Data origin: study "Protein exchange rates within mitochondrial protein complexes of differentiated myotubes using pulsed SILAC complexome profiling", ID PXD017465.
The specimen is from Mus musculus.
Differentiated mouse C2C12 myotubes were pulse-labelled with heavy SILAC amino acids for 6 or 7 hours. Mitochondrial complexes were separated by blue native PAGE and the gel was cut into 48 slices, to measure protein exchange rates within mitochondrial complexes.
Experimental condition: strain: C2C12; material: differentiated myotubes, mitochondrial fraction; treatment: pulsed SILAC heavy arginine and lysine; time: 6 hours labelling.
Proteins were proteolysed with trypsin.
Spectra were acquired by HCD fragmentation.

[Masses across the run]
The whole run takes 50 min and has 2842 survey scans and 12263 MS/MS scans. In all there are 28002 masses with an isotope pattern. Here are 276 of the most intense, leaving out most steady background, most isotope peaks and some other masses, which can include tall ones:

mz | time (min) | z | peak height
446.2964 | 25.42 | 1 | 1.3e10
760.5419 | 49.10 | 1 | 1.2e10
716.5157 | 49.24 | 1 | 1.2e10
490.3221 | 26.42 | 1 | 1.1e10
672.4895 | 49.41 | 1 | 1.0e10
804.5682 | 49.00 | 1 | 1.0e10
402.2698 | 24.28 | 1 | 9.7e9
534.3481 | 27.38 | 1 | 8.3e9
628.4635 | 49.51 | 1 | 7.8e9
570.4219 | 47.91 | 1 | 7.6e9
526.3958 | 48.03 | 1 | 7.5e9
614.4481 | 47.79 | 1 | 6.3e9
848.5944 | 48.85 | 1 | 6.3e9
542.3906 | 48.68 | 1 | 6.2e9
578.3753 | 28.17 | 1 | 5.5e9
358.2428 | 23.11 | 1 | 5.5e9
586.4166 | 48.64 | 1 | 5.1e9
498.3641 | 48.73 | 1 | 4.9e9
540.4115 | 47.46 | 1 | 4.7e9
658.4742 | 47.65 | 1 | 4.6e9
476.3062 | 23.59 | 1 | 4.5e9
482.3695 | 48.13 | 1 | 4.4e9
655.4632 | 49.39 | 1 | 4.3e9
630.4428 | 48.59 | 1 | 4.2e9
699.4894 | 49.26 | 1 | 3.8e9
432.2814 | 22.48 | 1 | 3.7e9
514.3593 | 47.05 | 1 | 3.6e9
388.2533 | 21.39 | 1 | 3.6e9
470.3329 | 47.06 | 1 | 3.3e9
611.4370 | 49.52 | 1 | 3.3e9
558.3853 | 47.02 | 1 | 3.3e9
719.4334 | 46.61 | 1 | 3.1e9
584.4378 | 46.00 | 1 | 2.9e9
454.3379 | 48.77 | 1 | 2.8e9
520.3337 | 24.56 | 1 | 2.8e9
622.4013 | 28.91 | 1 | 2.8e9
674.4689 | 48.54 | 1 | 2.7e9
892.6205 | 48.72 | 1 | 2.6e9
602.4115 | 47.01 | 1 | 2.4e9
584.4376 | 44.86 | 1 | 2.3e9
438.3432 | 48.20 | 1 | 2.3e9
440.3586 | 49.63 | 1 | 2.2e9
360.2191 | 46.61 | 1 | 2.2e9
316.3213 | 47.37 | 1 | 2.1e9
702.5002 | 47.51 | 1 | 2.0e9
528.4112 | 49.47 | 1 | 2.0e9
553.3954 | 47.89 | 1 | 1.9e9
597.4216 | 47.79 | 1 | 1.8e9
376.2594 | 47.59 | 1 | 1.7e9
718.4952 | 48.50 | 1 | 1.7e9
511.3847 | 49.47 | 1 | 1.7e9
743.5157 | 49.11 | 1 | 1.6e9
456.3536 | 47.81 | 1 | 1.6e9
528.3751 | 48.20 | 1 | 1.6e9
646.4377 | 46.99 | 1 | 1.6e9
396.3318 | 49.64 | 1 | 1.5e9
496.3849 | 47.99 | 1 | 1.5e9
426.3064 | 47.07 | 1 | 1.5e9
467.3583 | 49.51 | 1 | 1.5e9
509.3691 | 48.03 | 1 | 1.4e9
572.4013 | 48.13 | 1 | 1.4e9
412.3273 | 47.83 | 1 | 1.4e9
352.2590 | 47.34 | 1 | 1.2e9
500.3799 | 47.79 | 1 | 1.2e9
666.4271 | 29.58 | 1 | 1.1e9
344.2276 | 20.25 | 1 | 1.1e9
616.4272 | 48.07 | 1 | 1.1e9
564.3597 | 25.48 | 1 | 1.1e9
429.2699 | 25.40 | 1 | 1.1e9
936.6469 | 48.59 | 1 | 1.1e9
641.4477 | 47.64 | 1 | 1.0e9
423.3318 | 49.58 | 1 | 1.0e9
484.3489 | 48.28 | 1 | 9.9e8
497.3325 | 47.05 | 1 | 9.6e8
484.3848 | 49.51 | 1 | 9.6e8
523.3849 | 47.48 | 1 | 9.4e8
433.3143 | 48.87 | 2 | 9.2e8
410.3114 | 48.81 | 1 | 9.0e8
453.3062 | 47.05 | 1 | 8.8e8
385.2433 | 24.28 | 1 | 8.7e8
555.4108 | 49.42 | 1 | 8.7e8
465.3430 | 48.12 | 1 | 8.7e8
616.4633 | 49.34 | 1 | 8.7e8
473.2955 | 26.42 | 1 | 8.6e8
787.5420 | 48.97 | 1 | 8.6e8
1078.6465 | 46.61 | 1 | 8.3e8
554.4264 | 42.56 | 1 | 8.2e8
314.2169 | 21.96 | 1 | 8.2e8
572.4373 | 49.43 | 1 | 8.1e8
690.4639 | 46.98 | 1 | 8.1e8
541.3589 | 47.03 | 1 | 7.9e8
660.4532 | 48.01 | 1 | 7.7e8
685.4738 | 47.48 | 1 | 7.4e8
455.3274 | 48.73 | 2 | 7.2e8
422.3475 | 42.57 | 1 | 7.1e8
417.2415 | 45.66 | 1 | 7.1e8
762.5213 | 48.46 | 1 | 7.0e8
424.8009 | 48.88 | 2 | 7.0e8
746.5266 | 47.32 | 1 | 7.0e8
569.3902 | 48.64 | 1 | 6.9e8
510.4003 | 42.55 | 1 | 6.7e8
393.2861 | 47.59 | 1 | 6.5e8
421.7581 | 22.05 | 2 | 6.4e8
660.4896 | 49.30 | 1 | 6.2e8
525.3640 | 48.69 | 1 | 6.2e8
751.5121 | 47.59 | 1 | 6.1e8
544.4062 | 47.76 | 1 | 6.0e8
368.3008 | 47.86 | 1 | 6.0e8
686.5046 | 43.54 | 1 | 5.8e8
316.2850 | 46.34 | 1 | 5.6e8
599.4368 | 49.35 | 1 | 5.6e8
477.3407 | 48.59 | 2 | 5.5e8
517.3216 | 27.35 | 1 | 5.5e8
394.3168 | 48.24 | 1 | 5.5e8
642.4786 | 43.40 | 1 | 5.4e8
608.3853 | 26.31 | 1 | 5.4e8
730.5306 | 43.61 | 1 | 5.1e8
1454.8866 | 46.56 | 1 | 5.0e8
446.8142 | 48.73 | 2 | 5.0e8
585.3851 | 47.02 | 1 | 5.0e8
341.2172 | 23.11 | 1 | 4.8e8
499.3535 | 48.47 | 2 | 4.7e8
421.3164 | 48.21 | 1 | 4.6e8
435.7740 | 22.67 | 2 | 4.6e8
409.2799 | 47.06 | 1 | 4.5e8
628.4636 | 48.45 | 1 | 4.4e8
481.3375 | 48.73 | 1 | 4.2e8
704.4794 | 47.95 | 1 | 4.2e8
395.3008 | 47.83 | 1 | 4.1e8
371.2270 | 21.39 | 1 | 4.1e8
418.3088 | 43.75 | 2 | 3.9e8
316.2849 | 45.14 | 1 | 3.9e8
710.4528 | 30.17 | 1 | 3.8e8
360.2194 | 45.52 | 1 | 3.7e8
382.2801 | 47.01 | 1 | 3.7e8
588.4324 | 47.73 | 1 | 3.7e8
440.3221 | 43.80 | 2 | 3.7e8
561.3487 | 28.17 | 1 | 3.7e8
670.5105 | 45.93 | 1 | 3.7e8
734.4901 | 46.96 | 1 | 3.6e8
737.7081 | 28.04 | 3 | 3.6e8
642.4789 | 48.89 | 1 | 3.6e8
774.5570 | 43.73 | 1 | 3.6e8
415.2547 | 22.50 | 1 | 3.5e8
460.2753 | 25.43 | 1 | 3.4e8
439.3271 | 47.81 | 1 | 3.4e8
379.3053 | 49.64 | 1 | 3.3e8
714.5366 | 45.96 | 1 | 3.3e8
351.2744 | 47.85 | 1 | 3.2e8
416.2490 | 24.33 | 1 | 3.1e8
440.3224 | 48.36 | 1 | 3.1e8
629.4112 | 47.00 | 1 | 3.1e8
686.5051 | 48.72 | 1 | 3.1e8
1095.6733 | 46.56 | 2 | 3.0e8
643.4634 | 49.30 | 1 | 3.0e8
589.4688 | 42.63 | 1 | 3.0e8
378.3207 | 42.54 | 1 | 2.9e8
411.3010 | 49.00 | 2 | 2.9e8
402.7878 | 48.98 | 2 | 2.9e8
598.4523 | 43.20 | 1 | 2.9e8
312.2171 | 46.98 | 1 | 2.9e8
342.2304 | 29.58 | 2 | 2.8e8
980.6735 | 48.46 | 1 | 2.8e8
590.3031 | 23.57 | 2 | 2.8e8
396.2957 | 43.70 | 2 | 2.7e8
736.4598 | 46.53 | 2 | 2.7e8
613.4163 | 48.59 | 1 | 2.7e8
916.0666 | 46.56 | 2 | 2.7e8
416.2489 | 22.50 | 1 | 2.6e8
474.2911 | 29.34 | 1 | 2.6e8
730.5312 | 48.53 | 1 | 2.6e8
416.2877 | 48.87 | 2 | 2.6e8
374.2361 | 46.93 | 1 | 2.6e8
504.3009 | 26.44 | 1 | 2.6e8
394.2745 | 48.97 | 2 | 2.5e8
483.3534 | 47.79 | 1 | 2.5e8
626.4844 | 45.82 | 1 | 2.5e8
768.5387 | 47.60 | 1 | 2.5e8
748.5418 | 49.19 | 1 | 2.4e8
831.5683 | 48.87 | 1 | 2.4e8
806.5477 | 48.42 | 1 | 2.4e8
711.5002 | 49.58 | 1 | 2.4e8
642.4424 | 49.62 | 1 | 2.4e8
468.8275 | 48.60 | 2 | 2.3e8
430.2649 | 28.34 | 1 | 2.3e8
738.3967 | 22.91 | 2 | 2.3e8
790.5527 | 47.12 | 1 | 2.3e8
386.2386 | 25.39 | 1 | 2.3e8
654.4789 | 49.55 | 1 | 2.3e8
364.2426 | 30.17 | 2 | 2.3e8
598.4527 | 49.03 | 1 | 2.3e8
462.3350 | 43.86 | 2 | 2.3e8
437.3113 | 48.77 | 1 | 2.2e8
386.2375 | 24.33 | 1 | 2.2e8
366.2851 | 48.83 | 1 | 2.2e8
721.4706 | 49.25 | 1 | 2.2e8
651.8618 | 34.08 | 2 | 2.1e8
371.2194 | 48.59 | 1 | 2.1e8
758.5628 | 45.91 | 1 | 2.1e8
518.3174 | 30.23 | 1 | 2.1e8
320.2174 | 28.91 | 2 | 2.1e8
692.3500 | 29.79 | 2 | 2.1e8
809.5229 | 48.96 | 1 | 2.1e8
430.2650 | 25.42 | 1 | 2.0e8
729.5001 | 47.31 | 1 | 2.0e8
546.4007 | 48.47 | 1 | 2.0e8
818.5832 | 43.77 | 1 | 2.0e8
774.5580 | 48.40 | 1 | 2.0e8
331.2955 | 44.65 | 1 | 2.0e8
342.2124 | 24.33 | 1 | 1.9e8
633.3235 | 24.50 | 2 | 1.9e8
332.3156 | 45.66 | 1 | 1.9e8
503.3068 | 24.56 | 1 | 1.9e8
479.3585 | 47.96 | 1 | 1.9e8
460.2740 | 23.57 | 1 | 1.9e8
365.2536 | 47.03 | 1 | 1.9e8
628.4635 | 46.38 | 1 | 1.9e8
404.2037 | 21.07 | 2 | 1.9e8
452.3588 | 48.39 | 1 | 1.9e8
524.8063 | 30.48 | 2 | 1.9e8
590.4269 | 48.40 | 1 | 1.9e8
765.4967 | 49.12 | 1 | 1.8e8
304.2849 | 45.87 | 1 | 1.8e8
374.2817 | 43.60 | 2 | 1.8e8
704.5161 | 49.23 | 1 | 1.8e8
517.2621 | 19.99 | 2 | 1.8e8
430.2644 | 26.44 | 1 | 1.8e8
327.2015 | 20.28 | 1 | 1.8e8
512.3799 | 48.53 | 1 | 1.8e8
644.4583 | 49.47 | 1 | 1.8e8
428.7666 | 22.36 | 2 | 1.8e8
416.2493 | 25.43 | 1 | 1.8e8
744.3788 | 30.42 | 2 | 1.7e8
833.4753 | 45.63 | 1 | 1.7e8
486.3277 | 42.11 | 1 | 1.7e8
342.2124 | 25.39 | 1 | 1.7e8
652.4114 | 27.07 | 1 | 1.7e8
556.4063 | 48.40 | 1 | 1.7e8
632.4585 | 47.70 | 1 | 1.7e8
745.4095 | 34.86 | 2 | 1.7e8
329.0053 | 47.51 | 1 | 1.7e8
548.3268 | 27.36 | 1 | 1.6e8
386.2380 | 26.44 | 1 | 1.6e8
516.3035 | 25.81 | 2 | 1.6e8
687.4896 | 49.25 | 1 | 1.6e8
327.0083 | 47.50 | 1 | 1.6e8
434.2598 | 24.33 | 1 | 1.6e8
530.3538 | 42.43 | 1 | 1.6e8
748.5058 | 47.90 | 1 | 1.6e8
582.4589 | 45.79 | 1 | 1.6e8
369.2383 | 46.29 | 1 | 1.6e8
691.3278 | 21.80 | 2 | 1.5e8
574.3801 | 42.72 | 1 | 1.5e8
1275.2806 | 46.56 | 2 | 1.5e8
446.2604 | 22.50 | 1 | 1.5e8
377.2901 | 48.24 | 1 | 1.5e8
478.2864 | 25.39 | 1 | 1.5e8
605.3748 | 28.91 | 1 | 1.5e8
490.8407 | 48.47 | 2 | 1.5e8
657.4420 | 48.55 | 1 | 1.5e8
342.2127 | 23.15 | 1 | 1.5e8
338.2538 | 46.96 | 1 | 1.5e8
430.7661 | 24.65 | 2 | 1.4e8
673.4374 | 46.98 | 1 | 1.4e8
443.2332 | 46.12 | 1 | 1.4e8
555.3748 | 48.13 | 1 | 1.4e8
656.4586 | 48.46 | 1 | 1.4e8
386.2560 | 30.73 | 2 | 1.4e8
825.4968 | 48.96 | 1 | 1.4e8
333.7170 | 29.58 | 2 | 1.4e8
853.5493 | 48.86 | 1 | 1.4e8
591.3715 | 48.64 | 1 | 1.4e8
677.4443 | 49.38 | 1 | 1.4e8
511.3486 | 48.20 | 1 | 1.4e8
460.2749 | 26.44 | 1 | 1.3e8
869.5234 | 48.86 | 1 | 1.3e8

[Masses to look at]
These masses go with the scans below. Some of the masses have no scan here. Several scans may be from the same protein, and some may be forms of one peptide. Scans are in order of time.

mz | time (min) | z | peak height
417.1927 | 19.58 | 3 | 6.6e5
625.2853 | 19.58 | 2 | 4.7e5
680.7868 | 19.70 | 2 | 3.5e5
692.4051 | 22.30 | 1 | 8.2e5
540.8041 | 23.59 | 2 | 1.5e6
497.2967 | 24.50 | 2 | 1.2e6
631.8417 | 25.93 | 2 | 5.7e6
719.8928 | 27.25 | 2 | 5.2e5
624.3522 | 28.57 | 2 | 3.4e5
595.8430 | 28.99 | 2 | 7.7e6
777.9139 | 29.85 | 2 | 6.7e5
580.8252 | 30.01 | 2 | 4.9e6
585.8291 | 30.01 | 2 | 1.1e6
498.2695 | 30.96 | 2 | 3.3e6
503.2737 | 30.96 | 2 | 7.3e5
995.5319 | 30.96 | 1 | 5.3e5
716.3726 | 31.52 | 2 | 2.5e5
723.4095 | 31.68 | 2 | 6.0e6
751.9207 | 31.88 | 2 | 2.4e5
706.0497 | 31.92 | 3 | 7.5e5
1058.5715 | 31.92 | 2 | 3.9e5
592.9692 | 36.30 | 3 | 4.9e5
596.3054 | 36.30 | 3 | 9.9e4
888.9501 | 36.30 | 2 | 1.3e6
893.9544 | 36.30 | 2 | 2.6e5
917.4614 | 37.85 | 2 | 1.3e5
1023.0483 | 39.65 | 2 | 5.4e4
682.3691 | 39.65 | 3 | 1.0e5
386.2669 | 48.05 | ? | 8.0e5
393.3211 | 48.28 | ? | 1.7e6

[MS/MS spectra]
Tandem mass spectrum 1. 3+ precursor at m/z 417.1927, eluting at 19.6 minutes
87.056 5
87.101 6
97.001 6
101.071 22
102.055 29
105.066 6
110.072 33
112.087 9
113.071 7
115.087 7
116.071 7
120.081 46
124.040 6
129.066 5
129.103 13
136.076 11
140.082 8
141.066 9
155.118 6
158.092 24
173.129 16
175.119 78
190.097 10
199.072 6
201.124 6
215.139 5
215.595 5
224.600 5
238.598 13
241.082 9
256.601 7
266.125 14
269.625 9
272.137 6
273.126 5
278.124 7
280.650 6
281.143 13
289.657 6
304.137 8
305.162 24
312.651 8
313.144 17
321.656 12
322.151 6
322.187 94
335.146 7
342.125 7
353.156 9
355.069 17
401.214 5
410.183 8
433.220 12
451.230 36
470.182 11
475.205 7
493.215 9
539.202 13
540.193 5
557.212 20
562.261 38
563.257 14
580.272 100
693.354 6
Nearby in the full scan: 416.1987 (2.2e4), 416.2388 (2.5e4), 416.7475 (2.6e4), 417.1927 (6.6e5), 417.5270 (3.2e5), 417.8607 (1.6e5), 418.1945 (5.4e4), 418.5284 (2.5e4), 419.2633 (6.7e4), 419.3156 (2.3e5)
Suggested sequence: GM(ox)HQSIEEFR
Probability: 98%
From: Plectin (Plec, Q9QXS1)
Identified fragments: 101.071: immonium Q, 102.055: immonium E, 110.072: immonium H, 112.087: immonium R-NH3, 120.081: immonium F, 141.066: b2-CH4SO, 158.092: y1-NH3, 173.129: int. SI-CO, 175.119: y1, 201.124: int. SI, 266.125: int. HQ, 278.124: b3-CH4SO, 305.162: y2-NH3, 322.187: y2, 335.146: int. HQS-H2O, 342.125: b3, 353.156: int. HQS, 433.220: y3-H2O, 451.230: y3, 470.182: b4, 493.215: b5-CH4SO, 539.202: b5-H2O, 557.212: b5, 562.261: y4-H2O, 580.272: y4, 693.354: y5

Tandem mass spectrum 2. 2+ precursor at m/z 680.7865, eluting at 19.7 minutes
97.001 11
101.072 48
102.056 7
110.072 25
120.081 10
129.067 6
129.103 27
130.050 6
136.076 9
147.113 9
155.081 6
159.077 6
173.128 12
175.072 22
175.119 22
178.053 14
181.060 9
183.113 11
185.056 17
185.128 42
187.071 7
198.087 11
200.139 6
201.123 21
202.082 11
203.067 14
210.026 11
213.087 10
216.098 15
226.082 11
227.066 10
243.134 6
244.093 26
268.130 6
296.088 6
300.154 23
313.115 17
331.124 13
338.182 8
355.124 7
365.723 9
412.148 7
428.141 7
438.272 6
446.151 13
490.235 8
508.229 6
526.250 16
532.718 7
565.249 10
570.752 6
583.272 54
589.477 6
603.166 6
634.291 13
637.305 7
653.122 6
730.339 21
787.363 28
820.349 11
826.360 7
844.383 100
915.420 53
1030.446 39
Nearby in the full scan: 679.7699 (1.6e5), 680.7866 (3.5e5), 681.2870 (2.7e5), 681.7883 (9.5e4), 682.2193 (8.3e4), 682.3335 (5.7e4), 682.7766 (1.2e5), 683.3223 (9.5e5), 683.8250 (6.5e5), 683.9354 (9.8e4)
Suggested sequence: DSQDAGGFGPEDR(+10)
Probability: 99%
From: Plectin (Plec, Q9QXS1)
Identified fragments: 101.072: immonium Q, 102.056: immonium E, 120.081: immonium F, 129.067: int. AG, 155.081: int. GP, 159.077: int. DA-CO, 175.072: a2, 185.056: b2-H2O, 185.128: y1, 187.071: int. DA, 198.087: int. SQ-H2O, 203.067: b2, 216.098: int. SQ, 244.093: int. QD, 300.154: y2, 313.115: b3-H2O, 331.124: b3, 428.141: b4-H2O, 446.151: b4, 526.250: y4, 570.752: y11-H2O(2+), 583.272: y5, 730.339: y6, 787.363: y7, 844.383: y8, 915.420: y9, 1030.446: y10

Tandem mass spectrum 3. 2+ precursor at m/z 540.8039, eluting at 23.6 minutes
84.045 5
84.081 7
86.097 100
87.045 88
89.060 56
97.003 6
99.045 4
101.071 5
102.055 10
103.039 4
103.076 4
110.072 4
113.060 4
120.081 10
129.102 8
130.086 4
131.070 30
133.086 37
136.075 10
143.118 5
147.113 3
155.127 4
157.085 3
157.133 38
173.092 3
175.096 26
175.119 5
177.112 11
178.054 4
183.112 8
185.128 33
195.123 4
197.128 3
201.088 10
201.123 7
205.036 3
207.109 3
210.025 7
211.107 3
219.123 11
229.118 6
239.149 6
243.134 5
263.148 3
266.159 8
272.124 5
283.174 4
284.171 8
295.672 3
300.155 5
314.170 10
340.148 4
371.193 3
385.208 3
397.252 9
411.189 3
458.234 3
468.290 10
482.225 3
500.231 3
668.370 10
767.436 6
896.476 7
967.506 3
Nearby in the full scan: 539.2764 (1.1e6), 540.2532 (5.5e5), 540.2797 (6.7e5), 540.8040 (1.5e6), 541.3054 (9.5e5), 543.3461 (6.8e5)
Suggested sequence: LAEVEAALEK(+8)
Probability: 99%
From: Plectin (Plec, Q9QXS1)
Identified fragments: 84.045: immonium E-H2O, 86.097: immonium L/I, 102.055: immonium E, 155.127: y1, 157.133: a2, 185.128: b2, 266.159: y2-H2O, 272.124: int. EAA, 284.171: y2, 300.155: int. AEV, 314.170: b3, 371.193: int. VEAA, 385.208: int. EAAL, 397.252: y3, 468.290: y4, 668.370: y6, 767.436: y7, 896.476: y8, 967.506: y9

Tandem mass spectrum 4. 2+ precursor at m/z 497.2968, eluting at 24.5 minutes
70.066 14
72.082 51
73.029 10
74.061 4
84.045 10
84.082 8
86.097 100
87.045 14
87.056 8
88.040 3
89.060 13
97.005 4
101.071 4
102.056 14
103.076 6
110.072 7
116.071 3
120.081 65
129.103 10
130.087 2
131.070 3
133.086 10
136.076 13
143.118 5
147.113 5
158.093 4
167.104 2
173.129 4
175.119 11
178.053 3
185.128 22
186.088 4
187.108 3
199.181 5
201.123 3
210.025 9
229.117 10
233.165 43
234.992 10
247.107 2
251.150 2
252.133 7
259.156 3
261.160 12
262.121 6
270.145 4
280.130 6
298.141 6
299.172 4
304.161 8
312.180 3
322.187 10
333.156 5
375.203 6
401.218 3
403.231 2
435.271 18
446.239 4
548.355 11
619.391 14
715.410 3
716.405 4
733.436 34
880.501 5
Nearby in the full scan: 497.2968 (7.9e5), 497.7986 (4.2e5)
Suggested sequence: LFNAIIHR(+10)
Probability: 99%
From: Plectin (Plec, Q9QXS1)
Identified fragments: 86.097: immonium L/I, 87.056: immonium N, 110.072: immonium H, 120.081: immonium F, 158.093: int. NA-CO, 185.128: y1, 186.088: int. NA, 233.165: a2, 251.150: int. IH, 261.160: b2, 262.121: int. FN, 299.172: int. NAI, 322.187: y2, 333.156: int. FNA, 375.203: b3, 435.271: y3, 446.239: b4, 548.355: y4, 619.391: y5, 716.405: y6-NH3, 733.436: y6, 880.501: y7

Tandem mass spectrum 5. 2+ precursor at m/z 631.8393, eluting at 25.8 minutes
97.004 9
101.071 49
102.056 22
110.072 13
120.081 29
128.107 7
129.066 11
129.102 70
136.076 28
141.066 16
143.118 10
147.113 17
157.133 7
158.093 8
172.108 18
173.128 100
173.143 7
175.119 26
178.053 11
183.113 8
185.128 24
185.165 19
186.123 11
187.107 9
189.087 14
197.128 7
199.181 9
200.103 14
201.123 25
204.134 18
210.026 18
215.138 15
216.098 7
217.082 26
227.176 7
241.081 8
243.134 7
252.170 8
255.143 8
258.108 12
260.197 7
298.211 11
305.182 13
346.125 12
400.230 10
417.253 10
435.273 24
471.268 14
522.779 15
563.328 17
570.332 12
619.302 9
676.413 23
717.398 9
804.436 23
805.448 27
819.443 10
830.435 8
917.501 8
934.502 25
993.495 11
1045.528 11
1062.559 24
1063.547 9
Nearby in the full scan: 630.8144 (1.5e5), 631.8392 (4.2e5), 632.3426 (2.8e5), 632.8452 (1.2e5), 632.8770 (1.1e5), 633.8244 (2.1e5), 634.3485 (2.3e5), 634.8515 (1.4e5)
Suggested sequence: SIQEELQHLR(+10)
Probability: 99%
From: Plectin (Plec, Q9QXS1)
Identified fragments: 101.071: immonium Q, 102.056: immonium E, 110.072: immonium H, 173.128: a2, 183.113: b2-H2O, 185.128: y1, 201.123: b2, 298.211: y2, 435.273: y3, 522.779: y8-H2O(2+), 563.328: y4, 676.413: y5, 805.448: y6, 934.502: y7, 1045.528: y8-NH3, 1062.559: y8

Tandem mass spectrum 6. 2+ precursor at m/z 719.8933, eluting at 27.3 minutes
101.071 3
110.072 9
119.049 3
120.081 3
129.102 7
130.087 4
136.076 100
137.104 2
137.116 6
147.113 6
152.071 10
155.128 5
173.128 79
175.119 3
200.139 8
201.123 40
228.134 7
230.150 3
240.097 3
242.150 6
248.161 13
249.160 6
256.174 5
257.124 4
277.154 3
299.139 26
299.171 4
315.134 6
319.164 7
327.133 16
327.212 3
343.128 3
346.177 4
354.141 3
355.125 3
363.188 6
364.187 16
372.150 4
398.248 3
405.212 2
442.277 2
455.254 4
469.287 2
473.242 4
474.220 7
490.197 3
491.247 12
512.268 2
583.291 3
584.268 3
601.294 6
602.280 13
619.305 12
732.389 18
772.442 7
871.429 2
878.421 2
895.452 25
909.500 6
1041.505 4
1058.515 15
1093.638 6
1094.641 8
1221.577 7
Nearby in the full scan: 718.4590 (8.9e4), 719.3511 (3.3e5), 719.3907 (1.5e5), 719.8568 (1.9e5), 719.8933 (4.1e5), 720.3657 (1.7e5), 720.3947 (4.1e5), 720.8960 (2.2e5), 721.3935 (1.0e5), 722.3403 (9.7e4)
Suggested sequence: SLESLHGFVAAATK(+8)
Probability: 99%
From: Plectin (Plec, Q9QXS1)
Identified fragments: 110.072: immonium H, 120.081: immonium F, 137.116: y1-H2O, 155.128: y1, 173.128: a2, 201.123: b2, 242.150: int. VAA, 256.174: y2, 327.212: y3, 398.248: y4, 455.254: y9(2+), 469.287: y5, 512.268: b5-H2O, 772.442: y8, 871.429: b8, 909.500: y9

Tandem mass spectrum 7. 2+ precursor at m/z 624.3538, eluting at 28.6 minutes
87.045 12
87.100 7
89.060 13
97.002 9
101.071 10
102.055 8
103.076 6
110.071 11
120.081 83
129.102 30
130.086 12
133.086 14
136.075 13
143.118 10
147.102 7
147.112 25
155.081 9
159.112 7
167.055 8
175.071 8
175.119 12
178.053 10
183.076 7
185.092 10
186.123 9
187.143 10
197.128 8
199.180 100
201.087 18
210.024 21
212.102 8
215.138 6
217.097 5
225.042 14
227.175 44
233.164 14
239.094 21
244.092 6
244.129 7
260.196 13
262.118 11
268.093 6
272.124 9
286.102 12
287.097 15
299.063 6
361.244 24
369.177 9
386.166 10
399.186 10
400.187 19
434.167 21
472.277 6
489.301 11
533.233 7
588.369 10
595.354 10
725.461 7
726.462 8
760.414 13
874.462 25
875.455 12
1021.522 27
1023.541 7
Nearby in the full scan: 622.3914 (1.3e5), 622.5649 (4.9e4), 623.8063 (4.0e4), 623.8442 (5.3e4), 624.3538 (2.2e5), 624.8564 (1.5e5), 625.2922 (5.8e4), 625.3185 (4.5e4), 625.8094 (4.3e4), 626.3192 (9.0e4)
Suggested sequence: LLFND(cam)VQTLK
Probability: 90%
From: Plectin (Plec, Q9QXS1)
Identified fragments: 101.071: immonium Q, 120.081: immonium F, 129.102: y1-H2O, 130.086: y1-NH3, 147.112: y1, 187.143: int. TL-CO, 197.128: int. TL-H2O, 199.180: a2, 215.138: int. TL, 227.175: b2, 244.129: int. D(cam)V-CO, 260.196: y2, 262.118: int. FN, 272.124: int. D(cam)V, 287.097: int. ND(cam), 361.244: y3, 386.166: int. ND(cam)V, 434.167: int. FND(cam), 472.277: y4-NH3, 489.301: y4, 533.233: int. FND(cam)V, 588.369: y5, 760.414: y6, 874.462: y7, 1021.522: y8

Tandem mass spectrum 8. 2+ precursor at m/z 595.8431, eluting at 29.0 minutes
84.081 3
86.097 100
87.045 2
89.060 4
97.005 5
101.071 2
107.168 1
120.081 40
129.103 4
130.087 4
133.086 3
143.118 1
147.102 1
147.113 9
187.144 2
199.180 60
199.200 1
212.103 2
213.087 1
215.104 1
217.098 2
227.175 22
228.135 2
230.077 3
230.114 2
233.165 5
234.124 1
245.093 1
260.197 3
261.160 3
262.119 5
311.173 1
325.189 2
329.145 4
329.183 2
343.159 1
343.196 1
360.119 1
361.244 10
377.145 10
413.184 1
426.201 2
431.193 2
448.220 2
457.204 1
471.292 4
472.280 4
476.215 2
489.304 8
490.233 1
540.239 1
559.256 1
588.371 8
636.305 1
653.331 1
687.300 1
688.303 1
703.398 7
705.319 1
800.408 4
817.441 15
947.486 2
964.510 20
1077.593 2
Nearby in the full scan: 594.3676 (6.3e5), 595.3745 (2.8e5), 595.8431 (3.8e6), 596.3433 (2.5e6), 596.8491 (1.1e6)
Against scan 7, this peptide measures about 57.02 Da lighter. Recurring here: scan 7's b2, y1, y2, y3, y4 and y5. Moved by the same mass: that scan's y6 to 703.398, y7 to 817.441, y8 to 964.510.
Suggested sequence: LLFNDVQTLK
Probability: 99%
From: Plectin (Plec, Q9QXS1)
Identified fragments: 84.081: immonium K-NH3, 86.097: immonium L/I, 101.071: immonium Q, 120.081: immonium F, 129.103: y1-H2O, 130.087: y1-NH3, 147.113: y1, 199.180: a2, 212.103: int. QT-H2O, 215.104: int. DV, 227.175: b2, 228.135: int. VQ, 230.077: int. ND, 230.114: int. QT, 233.165: int. LF-CO, 234.124: int. FN-CO, 260.197: y2, 261.160: int. LF, 262.119: int. FN, 311.173: int. VQT-H2O, 329.145: int. NDV, 329.183: int. VQT, 343.159: int. DVQ, 343.196: y6-H2O(2+), 361.244: y3, 377.145: int. FND, 457.204: int. NDVQ, 471.292: y4-H2O, 472.280: y4-NH3, 476.215: int. FNDV, 489.304: y4, 490.233: int. LFND, 588.371: y5, 703.398: y6, 800.408: y7-NH3, 817.441: y7, 947.486: y8-NH3, 964.510: y8, 1077.593: y9

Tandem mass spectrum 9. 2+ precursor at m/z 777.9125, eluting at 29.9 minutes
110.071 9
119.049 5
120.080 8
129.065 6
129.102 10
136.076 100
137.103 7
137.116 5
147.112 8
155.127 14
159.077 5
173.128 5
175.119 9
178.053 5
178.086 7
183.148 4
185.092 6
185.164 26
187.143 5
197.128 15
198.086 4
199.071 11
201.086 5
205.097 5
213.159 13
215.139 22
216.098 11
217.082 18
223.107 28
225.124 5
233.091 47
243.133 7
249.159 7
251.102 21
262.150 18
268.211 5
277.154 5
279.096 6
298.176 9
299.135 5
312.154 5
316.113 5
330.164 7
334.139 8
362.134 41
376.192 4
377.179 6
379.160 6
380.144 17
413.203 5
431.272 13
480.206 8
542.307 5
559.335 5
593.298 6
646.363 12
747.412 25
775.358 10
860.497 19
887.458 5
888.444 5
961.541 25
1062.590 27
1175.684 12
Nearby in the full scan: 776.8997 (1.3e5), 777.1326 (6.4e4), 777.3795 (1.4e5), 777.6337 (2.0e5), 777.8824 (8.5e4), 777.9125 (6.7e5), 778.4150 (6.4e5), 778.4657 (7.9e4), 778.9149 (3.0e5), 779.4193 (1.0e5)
Suggested sequence: YSELTTLTSQYIK(+8)
Probability: 99%
From: Plectin (Plec, Q9QXS1)
Identified fragments: 136.076: immonium Y, 137.116: y1-H2O, 155.127: y1, 187.143: int. LT-CO, 197.128: int. LT-H2O, 198.086: int. SQ-H2O, 199.071: int. SE-H2O, 215.139: int. LT, 216.098: int. SQ, 217.082: int. SE, 223.107: a2, 225.124: int. EL-H2O, 233.091: b2-H2O, 243.133: int. EL, 249.159: int. YI-CO, 251.102: b2, 268.211: y2, 277.154: int. YI, 312.154: int. SEL-H2O, 330.164: int. SEL, 362.134: b3-H2O, 379.160: int. SQY, 380.144: b3, 431.272: y3, 480.206: int. TSQY, 542.307: y4-NH3, 559.335: y4, 646.363: y5, 747.412: y6, 860.497: y7, 961.541: y8, 1062.590: y9, 1175.684: y10

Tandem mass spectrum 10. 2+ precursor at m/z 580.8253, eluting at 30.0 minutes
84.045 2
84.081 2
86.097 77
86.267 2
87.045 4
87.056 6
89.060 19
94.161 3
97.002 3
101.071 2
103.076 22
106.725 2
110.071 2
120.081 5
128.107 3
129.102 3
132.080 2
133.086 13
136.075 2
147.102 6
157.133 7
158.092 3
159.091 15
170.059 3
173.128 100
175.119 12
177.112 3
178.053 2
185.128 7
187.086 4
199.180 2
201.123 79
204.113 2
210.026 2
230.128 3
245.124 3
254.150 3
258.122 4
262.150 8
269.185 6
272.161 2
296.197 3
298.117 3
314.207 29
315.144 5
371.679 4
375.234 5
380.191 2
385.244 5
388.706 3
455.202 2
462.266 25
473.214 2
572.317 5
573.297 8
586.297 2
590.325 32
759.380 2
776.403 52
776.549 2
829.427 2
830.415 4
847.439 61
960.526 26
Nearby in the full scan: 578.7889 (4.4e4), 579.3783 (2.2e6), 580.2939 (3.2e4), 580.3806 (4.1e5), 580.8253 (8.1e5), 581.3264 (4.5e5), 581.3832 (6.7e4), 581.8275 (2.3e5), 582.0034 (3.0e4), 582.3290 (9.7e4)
Suggested sequence: SLLAWQSLSR
Probability: 99%
From: Plectin (Plec, Q9QXS1)
Identified fragments: 84.045: immonium Q-NH3, 86.097: immonium L/I, 101.071: immonium Q, 157.133: int. LA-CO, 158.092: y1-NH3, 159.091: immonium W, 173.128: a2, 175.119: y1, 185.128: int. LA, 201.123: b2, 230.128: int. AW-CO, 245.124: y2-NH3, 258.122: int. AW, 262.150: y2, 296.197: b3-H2O, 314.207: b3, 315.144: int. WQ, 375.234: y3, 380.191: y6-NH3(2+), 385.244: b4, 388.706: y6(2+), 462.266: y4, 473.214: int. AWQS, 573.297: y5-NH3, 590.325: y5, 759.380: y6-NH3, 776.403: y6, 829.427: y7-H2O, 830.415: y7-NH3, 847.439: y7, 960.526: y8

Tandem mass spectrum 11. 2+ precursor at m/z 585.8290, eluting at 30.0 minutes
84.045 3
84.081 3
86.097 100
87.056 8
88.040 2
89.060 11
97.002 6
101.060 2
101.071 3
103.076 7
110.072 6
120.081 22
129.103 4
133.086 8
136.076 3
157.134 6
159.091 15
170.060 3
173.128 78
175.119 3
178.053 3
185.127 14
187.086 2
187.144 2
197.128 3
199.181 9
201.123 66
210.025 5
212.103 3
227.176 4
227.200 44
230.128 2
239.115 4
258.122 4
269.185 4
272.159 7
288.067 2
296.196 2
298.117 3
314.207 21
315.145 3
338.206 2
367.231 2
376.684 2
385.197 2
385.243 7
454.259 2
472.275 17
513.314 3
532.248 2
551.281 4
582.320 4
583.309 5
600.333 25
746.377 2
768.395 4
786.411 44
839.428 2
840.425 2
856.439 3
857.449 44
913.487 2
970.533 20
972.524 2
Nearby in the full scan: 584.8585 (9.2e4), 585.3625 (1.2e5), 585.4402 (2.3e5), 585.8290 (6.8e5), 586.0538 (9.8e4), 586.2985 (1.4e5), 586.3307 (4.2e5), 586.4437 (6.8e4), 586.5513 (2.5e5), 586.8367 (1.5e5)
Against scan 10, the neutral mass is about 10.01 Da heavier. Recurring here: that scan's b2, b3 and b4. Shifted by that mass: that scan's y1 to 185.127, y2 to 272.159, y4 to 472.275, y5 to 600.333, y7 to 857.449.
Suggested sequence: SLLAWQSLSR(+10)
Probability: 99%
From: Plectin (Plec, Q9QXS1)
Identified fragments: 84.045: immonium Q-NH3, 86.097: immonium L/I, 101.071: immonium Q, 159.091: immonium W, 173.128: a2, 185.127: y1, 199.181: int. LL-CO, 201.123: b2, 227.176: int. LL, 230.128: int. AW-CO, 258.122: int. AW, 272.159: y2, 296.196: b3-H2O, 314.207: b3, 315.145: int. WQ, 367.231: b4-H2O, 385.197: y6-NH3(2+), 385.243: b4, 472.275: y4, 582.320: y5-H2O, 583.309: y5-NH3, 600.333: y5, 786.411: b7, 840.425: y7-NH3, 857.449: y7, 970.533: y8

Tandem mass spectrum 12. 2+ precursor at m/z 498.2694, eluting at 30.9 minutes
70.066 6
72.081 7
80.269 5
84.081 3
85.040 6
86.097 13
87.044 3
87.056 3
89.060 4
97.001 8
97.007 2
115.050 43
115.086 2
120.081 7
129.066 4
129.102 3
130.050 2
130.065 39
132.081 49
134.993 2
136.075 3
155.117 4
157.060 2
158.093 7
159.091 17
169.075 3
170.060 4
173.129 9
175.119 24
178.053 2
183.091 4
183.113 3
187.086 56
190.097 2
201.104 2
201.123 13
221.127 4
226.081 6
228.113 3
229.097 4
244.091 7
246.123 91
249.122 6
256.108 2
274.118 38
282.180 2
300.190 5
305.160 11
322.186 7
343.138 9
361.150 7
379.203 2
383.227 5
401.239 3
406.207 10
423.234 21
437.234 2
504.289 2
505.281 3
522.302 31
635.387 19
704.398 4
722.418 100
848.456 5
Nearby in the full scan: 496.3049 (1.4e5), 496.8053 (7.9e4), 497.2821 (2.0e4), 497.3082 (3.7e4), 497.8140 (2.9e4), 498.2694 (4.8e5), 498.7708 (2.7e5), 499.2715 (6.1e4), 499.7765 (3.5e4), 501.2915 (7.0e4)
Suggested sequence: SWSLVTFR
Probability: 99%
From: Plectin (Plec, Q9QXS1)
Identified fragments: 72.081: immonium V, 86.097: immonium L/I, 120.081: immonium F, 158.093: y1-NH3, 159.091: immonium W, 173.129: int. SL-CO, 175.119: y1, 183.113: int. SL-H2O, 201.123: int. SL, 221.127: int. TF-CO, 246.123: a2, 249.122: int. TF, 256.108: b2-H2O, 274.118: b2, 282.180: int. SLV-H2O, 300.190: int. SLV, 305.160: y2-NH3, 322.186: y2, 343.138: b3-H2O, 361.150: b3, 401.239: int. SLVT, 406.207: y3-NH3, 423.234: y3, 504.289: y4-H2O, 522.302: y4, 635.387: y5, 722.418: y6

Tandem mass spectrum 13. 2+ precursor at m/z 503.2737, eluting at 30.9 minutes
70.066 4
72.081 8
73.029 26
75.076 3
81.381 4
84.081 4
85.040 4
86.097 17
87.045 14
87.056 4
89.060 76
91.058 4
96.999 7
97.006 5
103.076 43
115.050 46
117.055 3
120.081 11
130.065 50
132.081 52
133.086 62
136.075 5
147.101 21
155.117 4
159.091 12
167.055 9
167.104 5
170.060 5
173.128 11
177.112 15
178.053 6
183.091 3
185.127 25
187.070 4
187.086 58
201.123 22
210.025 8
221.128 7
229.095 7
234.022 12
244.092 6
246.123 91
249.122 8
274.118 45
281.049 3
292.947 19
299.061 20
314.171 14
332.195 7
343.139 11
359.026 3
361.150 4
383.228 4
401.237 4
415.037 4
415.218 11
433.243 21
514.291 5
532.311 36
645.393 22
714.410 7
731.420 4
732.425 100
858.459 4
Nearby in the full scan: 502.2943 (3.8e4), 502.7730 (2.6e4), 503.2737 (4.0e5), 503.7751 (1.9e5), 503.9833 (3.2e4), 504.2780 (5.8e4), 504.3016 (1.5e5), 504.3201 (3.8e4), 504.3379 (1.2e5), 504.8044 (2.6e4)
Compared with scan 12, the neutral mass is about 10.01 Da heavier. Shared peaks include scan 12's b2 and b3. Moved by the same mass: scan 12's y1 to 185.127, y2 to 332.195, y3 to 433.243, y4 to 532.311, y5 to 645.393.
Suggested sequence: SWSLVTFR(+10)
Probability: 99%
From: Plectin (Plec, Q9QXS1)
Identified fragments: 72.081: immonium V, 86.097: immonium L/I, 120.081: immonium F, 159.091: immonium W, 185.127: y1, 246.123: a2, 274.118: b2, 332.195: y2, 343.139: b3-H2O, 361.150: b3, 401.237: int. SLVT, 433.243: y3, 532.311: y4, 645.393: y5, 714.410: y6-H2O, 732.425: y6

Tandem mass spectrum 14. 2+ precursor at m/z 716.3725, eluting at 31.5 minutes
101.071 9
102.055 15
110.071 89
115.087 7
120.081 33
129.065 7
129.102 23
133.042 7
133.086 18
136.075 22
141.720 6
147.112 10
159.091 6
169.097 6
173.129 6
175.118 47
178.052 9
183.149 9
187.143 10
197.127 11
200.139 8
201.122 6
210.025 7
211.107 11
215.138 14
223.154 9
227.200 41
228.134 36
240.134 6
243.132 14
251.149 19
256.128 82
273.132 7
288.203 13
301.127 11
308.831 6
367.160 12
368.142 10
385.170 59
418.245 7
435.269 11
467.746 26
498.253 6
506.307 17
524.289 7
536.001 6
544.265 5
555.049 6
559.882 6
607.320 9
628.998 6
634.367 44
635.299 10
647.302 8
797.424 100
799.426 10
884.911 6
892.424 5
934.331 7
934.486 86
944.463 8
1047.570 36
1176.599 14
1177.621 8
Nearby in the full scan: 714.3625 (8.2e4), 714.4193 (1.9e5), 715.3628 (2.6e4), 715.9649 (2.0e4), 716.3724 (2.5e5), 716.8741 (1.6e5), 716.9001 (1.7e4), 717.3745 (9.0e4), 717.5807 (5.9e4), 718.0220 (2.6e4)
Suggested sequence: (fo)-NLELHYQAFLR
Probability: 85%
From: Plectin (Plec, Q9QXS1)
Identified fragments: 101.071: immonium Q, 102.055: immonium E, 110.071: immonium H, 120.081: immonium F, 136.075: immonium Y, 175.118: y1, 215.138: int. LE-CO, 223.154: int. LH-CO, 228.134: a2, 243.132: int. LE, 251.149: int. LH, 256.128: b2, 273.132: int. HY-CO, 288.203: y2, 301.127: int. HY, 367.160: b3-H2O, 368.142: b3-NH3, 385.170: b3, 418.245: y3-NH3, 435.269: y3, 467.746: y7(2+), 498.253: b4, 506.307: y4, 524.289: y8(2+), 634.367: y5, 797.424: y6, 934.486: y7, 1047.570: y8

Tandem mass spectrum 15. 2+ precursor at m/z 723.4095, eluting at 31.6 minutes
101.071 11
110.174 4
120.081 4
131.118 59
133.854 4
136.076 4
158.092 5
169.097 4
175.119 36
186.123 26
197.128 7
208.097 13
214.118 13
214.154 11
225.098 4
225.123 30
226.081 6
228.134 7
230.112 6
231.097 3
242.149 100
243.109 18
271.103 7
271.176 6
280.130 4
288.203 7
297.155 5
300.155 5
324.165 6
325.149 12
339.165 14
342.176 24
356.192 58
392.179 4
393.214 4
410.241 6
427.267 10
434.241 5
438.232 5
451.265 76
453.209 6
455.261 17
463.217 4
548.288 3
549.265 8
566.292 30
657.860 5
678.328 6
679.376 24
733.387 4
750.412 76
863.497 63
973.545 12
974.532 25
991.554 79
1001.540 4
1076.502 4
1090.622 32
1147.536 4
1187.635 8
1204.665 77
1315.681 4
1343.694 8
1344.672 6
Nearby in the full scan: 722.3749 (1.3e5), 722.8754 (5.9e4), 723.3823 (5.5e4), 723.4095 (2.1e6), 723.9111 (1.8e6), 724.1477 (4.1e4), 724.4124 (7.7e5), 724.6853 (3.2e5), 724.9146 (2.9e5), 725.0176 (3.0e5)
Suggested sequence: LQNVQIALDYLR
Probability: 99%
From: Plectin (Plec, Q9QXS1)
Identified fragments: 101.071: immonium Q, 136.076: immonium Y, 158.092: y1-NH3, 175.119: y1, 186.123: int. NV-CO, 214.118: int. NV, 214.154: a2, 225.123: b2-NH3, 228.134: int. VQ, 242.149: b2, 243.109: int. QN, 271.176: y2-NH3, 288.203: y2, 300.155: int. ALD, 339.165: b3-NH3, 342.176: int. QNV, 356.192: b3, 392.179: int. LDY, 427.267: a4, 434.241: y3-NH3, 438.232: b4-NH3, 451.265: y3, 455.261: b4, 463.217: int. ALDY, 549.265: y4-NH3, 566.292: y4, 657.860: y11-H2O(2+), 679.376: y5, 733.387: y6-NH3, 750.412: y6, 863.497: y7, 973.545: y8-H2O, 974.532: y8-NH3, 991.554: y8, 1090.622: y9, 1187.635: y10-NH3, 1204.665: y10

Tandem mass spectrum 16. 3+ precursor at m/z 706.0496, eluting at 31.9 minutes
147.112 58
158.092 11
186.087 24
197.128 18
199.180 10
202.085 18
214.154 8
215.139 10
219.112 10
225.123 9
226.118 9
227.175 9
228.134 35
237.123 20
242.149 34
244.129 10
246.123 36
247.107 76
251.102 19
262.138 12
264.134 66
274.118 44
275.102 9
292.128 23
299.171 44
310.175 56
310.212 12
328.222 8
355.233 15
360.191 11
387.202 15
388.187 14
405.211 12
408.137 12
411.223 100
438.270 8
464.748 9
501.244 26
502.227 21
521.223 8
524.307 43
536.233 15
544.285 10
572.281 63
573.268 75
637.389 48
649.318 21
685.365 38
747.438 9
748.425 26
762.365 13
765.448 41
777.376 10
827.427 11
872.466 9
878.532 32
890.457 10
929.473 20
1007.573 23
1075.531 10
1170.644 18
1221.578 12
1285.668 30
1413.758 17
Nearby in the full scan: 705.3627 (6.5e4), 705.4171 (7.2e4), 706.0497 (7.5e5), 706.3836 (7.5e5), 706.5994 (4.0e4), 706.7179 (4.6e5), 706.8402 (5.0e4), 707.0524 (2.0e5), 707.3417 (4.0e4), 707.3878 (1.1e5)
Suggested sequence: QYINAIKDYELQLITYK
Probability: 99%
From: Plectin (Plec, Q9QXS1)
Identified fragments: 147.112: y1, 158.092: int. NA-CO, 186.087: int. NA, 197.128: int. IT-H2O, 199.180: int. LI-CO, 214.154: int. LQ-CO, 215.139: int. IT, 227.175: int. LI, 228.134: int. IN, 242.149: int. LQ, 244.129: int. KD, 264.134: a2, 274.118: b2-H2O, 275.102: b2-NH3, 292.128: b2, 299.171: int. INA, 310.175: y2, 310.212: int. LIT-H2O, 328.222: int. LIT, 355.233: int. LQL, 387.202: b3-H2O, 388.187: b3-NH3, 405.211: b3, 408.137: int. DYE, 411.223: y3, 464.748: b8-H2O(2+), 501.244: b4-H2O, 502.227: b4-NH3, 521.223: int. DYEL, 524.307: y4, 536.233: int. KDYE, 572.281: b5-H2O, 573.268: b5-NH3, 637.389: y5, 685.365: b6-H2O, 747.438: y6-H2O, 748.425: y6-NH3, 765.448: y6, 878.532: y7, 929.473: b8-NH3, 1007.573: y8, 1170.644: y9, 1221.578: b10-NH3, 1285.668: y10, 1413.758: y11

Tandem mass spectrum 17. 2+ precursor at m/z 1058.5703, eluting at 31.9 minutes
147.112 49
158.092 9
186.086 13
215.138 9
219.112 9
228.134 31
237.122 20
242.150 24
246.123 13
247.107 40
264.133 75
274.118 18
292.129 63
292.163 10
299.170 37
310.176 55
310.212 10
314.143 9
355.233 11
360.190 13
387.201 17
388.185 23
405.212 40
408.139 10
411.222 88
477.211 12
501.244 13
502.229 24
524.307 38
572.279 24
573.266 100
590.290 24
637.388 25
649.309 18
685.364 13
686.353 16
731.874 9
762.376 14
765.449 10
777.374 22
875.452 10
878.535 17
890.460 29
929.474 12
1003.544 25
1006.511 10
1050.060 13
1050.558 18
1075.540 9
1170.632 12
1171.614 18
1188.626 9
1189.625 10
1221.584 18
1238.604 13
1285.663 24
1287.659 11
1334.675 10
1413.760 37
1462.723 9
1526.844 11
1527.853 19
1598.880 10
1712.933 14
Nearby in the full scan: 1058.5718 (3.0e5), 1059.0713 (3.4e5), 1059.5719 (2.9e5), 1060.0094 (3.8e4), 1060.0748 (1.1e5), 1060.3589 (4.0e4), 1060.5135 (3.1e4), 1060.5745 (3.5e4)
Same neutral mass as scan 16, at another charge and at about the same time. Recurring here: that scan's y3, y4, y5, y6, y7, y9, y10 and y11.
Suggested sequence: QYINAIKDYELQLITYK
Probability: 99%
From: Plectin (Plec, Q9QXS1)
Identified fragments: 147.112: y1, 158.092: int. NA-CO, 186.086: int. NA, 215.138: int. IT, 228.134: int. IN, 242.150: int. LQ, 264.133: a2, 274.118: b2-H2O, 292.129: b2, 292.163: y2-H2O, 299.170: int. INA, 310.176: y2, 355.233: int. LQL, 387.201: b3-H2O, 388.185: b3-NH3, 405.212: b3, 408.139: int. DYE, 411.222: y3, 501.244: b4-H2O, 502.229: b4-NH3, 524.307: y4, 572.279: b5-H2O, 573.266: b5-NH3, 590.290: b5, 637.388: y5, 685.364: b6-H2O, 686.353: b6-NH3, 765.449: y6, 878.535: y7, 929.474: b8-NH3, 1050.060: prec-NH3(2+), 1050.558: prec-NH3(2+) M+1, 1170.632: y9, 1221.584: b10-NH3, 1238.604: b10, 1285.663: y10, 1413.760: y11, 1462.723: b12-NH3, 1526.844: y12, 1527.853: y12 M+1

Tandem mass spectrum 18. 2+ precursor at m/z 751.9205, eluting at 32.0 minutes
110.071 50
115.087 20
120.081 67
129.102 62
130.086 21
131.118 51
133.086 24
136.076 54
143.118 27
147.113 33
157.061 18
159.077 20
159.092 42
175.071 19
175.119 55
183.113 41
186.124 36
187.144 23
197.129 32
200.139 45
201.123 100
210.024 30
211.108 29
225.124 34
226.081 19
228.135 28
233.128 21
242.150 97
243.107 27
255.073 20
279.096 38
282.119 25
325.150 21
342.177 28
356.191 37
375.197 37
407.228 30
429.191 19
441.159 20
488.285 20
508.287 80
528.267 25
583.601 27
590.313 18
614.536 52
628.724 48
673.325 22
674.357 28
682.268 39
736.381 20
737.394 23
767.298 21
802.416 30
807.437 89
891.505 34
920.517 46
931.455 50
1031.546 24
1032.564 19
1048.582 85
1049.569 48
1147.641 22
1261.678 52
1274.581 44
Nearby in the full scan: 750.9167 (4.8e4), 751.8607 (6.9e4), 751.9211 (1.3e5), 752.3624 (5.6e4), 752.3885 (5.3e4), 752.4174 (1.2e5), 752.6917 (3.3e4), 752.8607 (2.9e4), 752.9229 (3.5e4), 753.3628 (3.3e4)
Suggested sequence: unassigned

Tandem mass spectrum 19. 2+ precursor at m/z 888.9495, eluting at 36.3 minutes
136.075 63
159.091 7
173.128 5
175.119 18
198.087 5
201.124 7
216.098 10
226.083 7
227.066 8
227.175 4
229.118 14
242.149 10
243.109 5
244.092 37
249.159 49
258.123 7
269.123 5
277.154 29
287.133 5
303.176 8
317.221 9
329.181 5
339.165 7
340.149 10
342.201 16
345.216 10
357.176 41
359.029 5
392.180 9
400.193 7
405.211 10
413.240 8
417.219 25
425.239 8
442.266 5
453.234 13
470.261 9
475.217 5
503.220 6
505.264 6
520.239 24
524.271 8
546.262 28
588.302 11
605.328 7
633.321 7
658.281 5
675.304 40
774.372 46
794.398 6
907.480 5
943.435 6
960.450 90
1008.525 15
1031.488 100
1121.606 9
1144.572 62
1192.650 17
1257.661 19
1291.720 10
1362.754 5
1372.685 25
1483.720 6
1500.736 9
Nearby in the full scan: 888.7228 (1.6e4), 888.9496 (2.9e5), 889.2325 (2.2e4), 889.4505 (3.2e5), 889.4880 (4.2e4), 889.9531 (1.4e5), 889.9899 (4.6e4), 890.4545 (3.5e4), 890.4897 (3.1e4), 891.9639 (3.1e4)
Suggested sequence: YLQDLLAWVEENQR
Probability: 99%
From: Plectin (Plec, Q9QXS1)
Identified fragments: 136.075: immonium Y, 159.091: immonium W, 175.119: y1, 201.124: int. DL-CO, 216.098: int. QD-CO, 227.175: int. LL, 229.118: int. DL, 242.149: int. LQ, 243.109: int. NQ, 244.092: int. QD, 249.159: a2, 258.123: int. AW, 277.154: b2, 303.176: y2, 342.201: int. DLL, 357.176: int. LQD, 400.193: y3-NH3, 405.211: b3, 413.240: int. DLLA, 417.219: y3, 470.261: int. LQDL, 520.239: b4, 546.262: y4, 605.328: a5, 633.321: b5, 658.281: y5-NH3, 675.304: y5, 774.372: y6, 960.450: y7, 1031.488: y8, 1144.572: y9, 1257.661: y10, 1372.685: y11, 1483.720: y12-NH3, 1500.736: y12

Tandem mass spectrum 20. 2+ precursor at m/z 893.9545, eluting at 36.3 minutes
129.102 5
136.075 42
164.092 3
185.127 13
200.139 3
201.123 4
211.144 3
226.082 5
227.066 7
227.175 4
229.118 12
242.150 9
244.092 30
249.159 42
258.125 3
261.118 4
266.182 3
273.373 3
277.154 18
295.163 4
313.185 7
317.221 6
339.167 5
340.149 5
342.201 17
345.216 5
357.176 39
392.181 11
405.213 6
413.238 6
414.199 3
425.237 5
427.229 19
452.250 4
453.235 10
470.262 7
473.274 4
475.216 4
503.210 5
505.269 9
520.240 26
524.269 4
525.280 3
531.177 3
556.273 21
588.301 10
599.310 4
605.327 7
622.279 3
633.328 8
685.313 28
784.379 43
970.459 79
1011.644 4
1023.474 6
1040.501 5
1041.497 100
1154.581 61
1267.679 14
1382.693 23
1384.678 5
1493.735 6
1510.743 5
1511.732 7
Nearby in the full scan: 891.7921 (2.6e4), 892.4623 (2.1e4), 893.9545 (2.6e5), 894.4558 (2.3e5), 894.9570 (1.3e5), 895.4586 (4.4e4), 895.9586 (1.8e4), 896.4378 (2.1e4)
Against scan 19, the neutral mass is about 10.01 Da heavier. The peaks in common include that scan's b2, b3, b4 and b5. Moved by the same mass: scan 19's y1 to 185.127, y2 to 313.185, y3 to 427.229, y4 to 556.273, y5 to 685.313.
Suggested sequence: YLQDLLAWVEENQR(+10)
Probability: 99%
From: Plectin (Plec, Q9QXS1)
Identified fragments: 136.075: immonium Y, 185.127: y1, 201.123: int. DL-CO, 227.175: int. LL, 229.118: int. DL, 242.150: int. LQ, 244.092: int. QD, 249.159: a2, 258.125: int. AW, 277.154: b2, 313.185: y2, 342.201: int. DLL, 357.176: int. LQD, 405.213: b3, 413.238: int. DLLA, 427.229: y3, 470.262: int. LQDL, 503.210: b4-NH3, 520.240: b4, 556.273: y4, 605.327: a5, 633.328: b5, 685.313: y5, 784.379: y6, 970.459: y7, 1041.497: y8, 1154.581: y9, 1382.693: y11, 1493.735: y12-NH3, 1510.743: y12

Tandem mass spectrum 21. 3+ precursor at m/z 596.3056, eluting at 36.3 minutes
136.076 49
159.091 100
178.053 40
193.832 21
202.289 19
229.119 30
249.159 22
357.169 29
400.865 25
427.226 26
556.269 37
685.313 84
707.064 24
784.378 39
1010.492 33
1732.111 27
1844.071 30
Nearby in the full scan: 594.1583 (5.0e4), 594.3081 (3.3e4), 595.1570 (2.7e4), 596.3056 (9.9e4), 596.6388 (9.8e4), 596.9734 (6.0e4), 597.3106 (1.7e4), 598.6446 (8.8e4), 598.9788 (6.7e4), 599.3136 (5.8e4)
Same neutral mass as scan 20, in a different charge state and at about the same time. Shared peaks include scan 20's y3, y4, y5 and y6.
Suggested sequence: YLQDLLAWVEENQR(+10)
Probability: 90%
From: Plectin (Plec, Q9QXS1)
Identified fragments: 136.076: immonium Y, 159.091: immonium W, 229.119: int. DL, 249.159: a2, 427.226: y3, 556.269: y4, 685.313: y5, 784.378: y6

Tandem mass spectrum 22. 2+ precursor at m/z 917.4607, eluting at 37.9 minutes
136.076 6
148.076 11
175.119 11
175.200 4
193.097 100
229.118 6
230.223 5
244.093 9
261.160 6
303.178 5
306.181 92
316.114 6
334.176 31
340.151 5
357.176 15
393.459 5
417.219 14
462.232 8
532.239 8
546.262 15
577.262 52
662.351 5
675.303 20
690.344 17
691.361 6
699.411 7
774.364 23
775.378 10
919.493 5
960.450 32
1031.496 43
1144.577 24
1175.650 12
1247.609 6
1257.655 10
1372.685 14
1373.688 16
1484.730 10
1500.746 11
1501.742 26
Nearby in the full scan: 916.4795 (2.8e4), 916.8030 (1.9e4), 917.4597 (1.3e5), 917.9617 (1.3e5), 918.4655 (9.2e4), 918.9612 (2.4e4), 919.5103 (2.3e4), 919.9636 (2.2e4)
Against scan 19, the neutral mass is about 57.02 Da heavier. Recurring here: that scan's y5, y6, y7, y8, y9, y10, y11 and y12. Moved by the same mass: scan 19's b2 to 334.176, b3 to 462.232, b4 to 577.262, b5 to 690.344.
Suggested sequence: (cam)-YLQDLLAWVEENQR
Probability: 75%
From: Plectin (Plec, Q9QXS1), if the peptide is right
Identified fragments: 136.076: immonium Y, 175.119: y1, 193.097: a1, 229.118: int. DL, 244.093: int. QD, 303.178: y2, 306.181: a2, 334.176: b2, 357.176: int. LQD, 417.219: y3, 462.232: b3, 546.262: y4, 577.262: b4, 662.351: a5, 675.303: y5, 690.344: b5, 774.364: y6, 960.450: y7, 1031.496: y8, 1144.577: y9, 1257.655: y10, 1372.685: y11, 1373.688: y11 M+1, 1500.746: y12

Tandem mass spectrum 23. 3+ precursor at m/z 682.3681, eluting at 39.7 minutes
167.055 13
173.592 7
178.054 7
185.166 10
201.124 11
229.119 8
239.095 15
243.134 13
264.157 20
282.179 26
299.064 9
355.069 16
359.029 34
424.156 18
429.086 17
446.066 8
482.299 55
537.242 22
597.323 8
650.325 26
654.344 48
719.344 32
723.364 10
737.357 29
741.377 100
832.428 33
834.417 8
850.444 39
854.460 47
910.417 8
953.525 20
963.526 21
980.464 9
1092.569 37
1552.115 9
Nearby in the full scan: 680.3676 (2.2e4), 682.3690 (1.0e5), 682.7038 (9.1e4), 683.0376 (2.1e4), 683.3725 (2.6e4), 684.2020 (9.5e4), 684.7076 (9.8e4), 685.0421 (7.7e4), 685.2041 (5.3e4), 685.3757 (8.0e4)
Suggested sequence: DGHNLISLLEVLSGDSLPR(+10)
Probability: 99%
From: Plectin (Plec, Q9QXS1)
Identified fragments: 201.124: int. IS, 229.119: int. EV, 243.134: int. LE, 282.179: y2, 424.156: b4, 482.299: y4, 537.242: b5, 597.323: y5, 650.325: b6, 654.344: y6, 719.344: b7-H2O, 723.364: y7-H2O, 737.357: b7, 741.377: y7, 832.428: b8-H2O, 850.444: b8, 854.460: y8, 953.525: y9, 963.526: b9, 1092.569: b10

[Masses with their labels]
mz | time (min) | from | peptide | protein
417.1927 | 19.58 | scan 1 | GM(ox)HQSIEEFR | Plec
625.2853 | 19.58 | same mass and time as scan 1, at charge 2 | GM(ox)HQSIEEFR | Plec
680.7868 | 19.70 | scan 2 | DSQDAGGFGPEDR(+10) | Plec
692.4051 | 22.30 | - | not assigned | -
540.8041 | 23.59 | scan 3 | LAEVEAALEK(+8) | Plec
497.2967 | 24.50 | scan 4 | LFNAIIHR(+10) | Plec
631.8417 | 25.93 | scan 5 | SIQEELQHLR(+10) | Plec
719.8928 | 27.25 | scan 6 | SLESLHGFVAAATK(+8) | Plec
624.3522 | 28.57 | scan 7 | LLFND(cam)VQTLK | Plec
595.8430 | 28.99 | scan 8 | LLFNDVQTLK | Plec
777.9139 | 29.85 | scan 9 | YSELTTLTSQYIK(+8) | Plec
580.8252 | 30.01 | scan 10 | SLLAWQSLSR | Plec
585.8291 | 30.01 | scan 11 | SLLAWQSLSR(+10) | Plec
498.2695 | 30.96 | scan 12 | SWSLVTFR | Plec
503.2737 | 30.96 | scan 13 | SWSLVTFR(+10) | Plec
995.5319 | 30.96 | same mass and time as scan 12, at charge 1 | SWSLVTFR | Plec
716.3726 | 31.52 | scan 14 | (fo)-NLELHYQAFLR | Plec
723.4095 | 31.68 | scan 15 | LQNVQIALDYLR | Plec
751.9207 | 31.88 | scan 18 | not assigned | -
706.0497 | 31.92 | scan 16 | QYINAIKDYELQLITYK | Plec
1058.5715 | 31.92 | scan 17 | QYINAIKDYELQLITYK | Plec
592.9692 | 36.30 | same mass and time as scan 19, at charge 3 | YLQDLLAWVEENQR | Plec
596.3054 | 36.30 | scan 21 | YLQDLLAWVEENQR(+10) | Plec
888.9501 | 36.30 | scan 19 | YLQDLLAWVEENQR | Plec
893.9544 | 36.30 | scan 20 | YLQDLLAWVEENQR(+10) | Plec
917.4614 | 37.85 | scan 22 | (cam)-YLQDLLAWVEENQR (uncertain) | Plec, if the peptide is right
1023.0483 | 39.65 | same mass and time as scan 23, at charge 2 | DGHNLISLLEVLSGDSLPR(+10) | Plec
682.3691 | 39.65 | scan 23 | DGHNLISLLEVLSGDSLPR(+10) | Plec
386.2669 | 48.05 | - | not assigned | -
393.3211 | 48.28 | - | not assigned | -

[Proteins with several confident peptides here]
- Scans 1, 2, 3, 4, 5, 6, 7, 8, 9, 10, 11, 12, 13, 14, 15, 16, 17, 19, 20, 21 and 23: 15 peptides of Plectin (Plec, Q9QXS1). These scans cover residues 220-238, 248-259, 340-347, 599-608, 669-682, 705-714, 759-772, 1037-1046, 1053-1060, 1073-1096, 1419-1435, 1468-1480, 1507-1516 and 1562-1571 of its 4691 residues. Scan 22 may belong here too.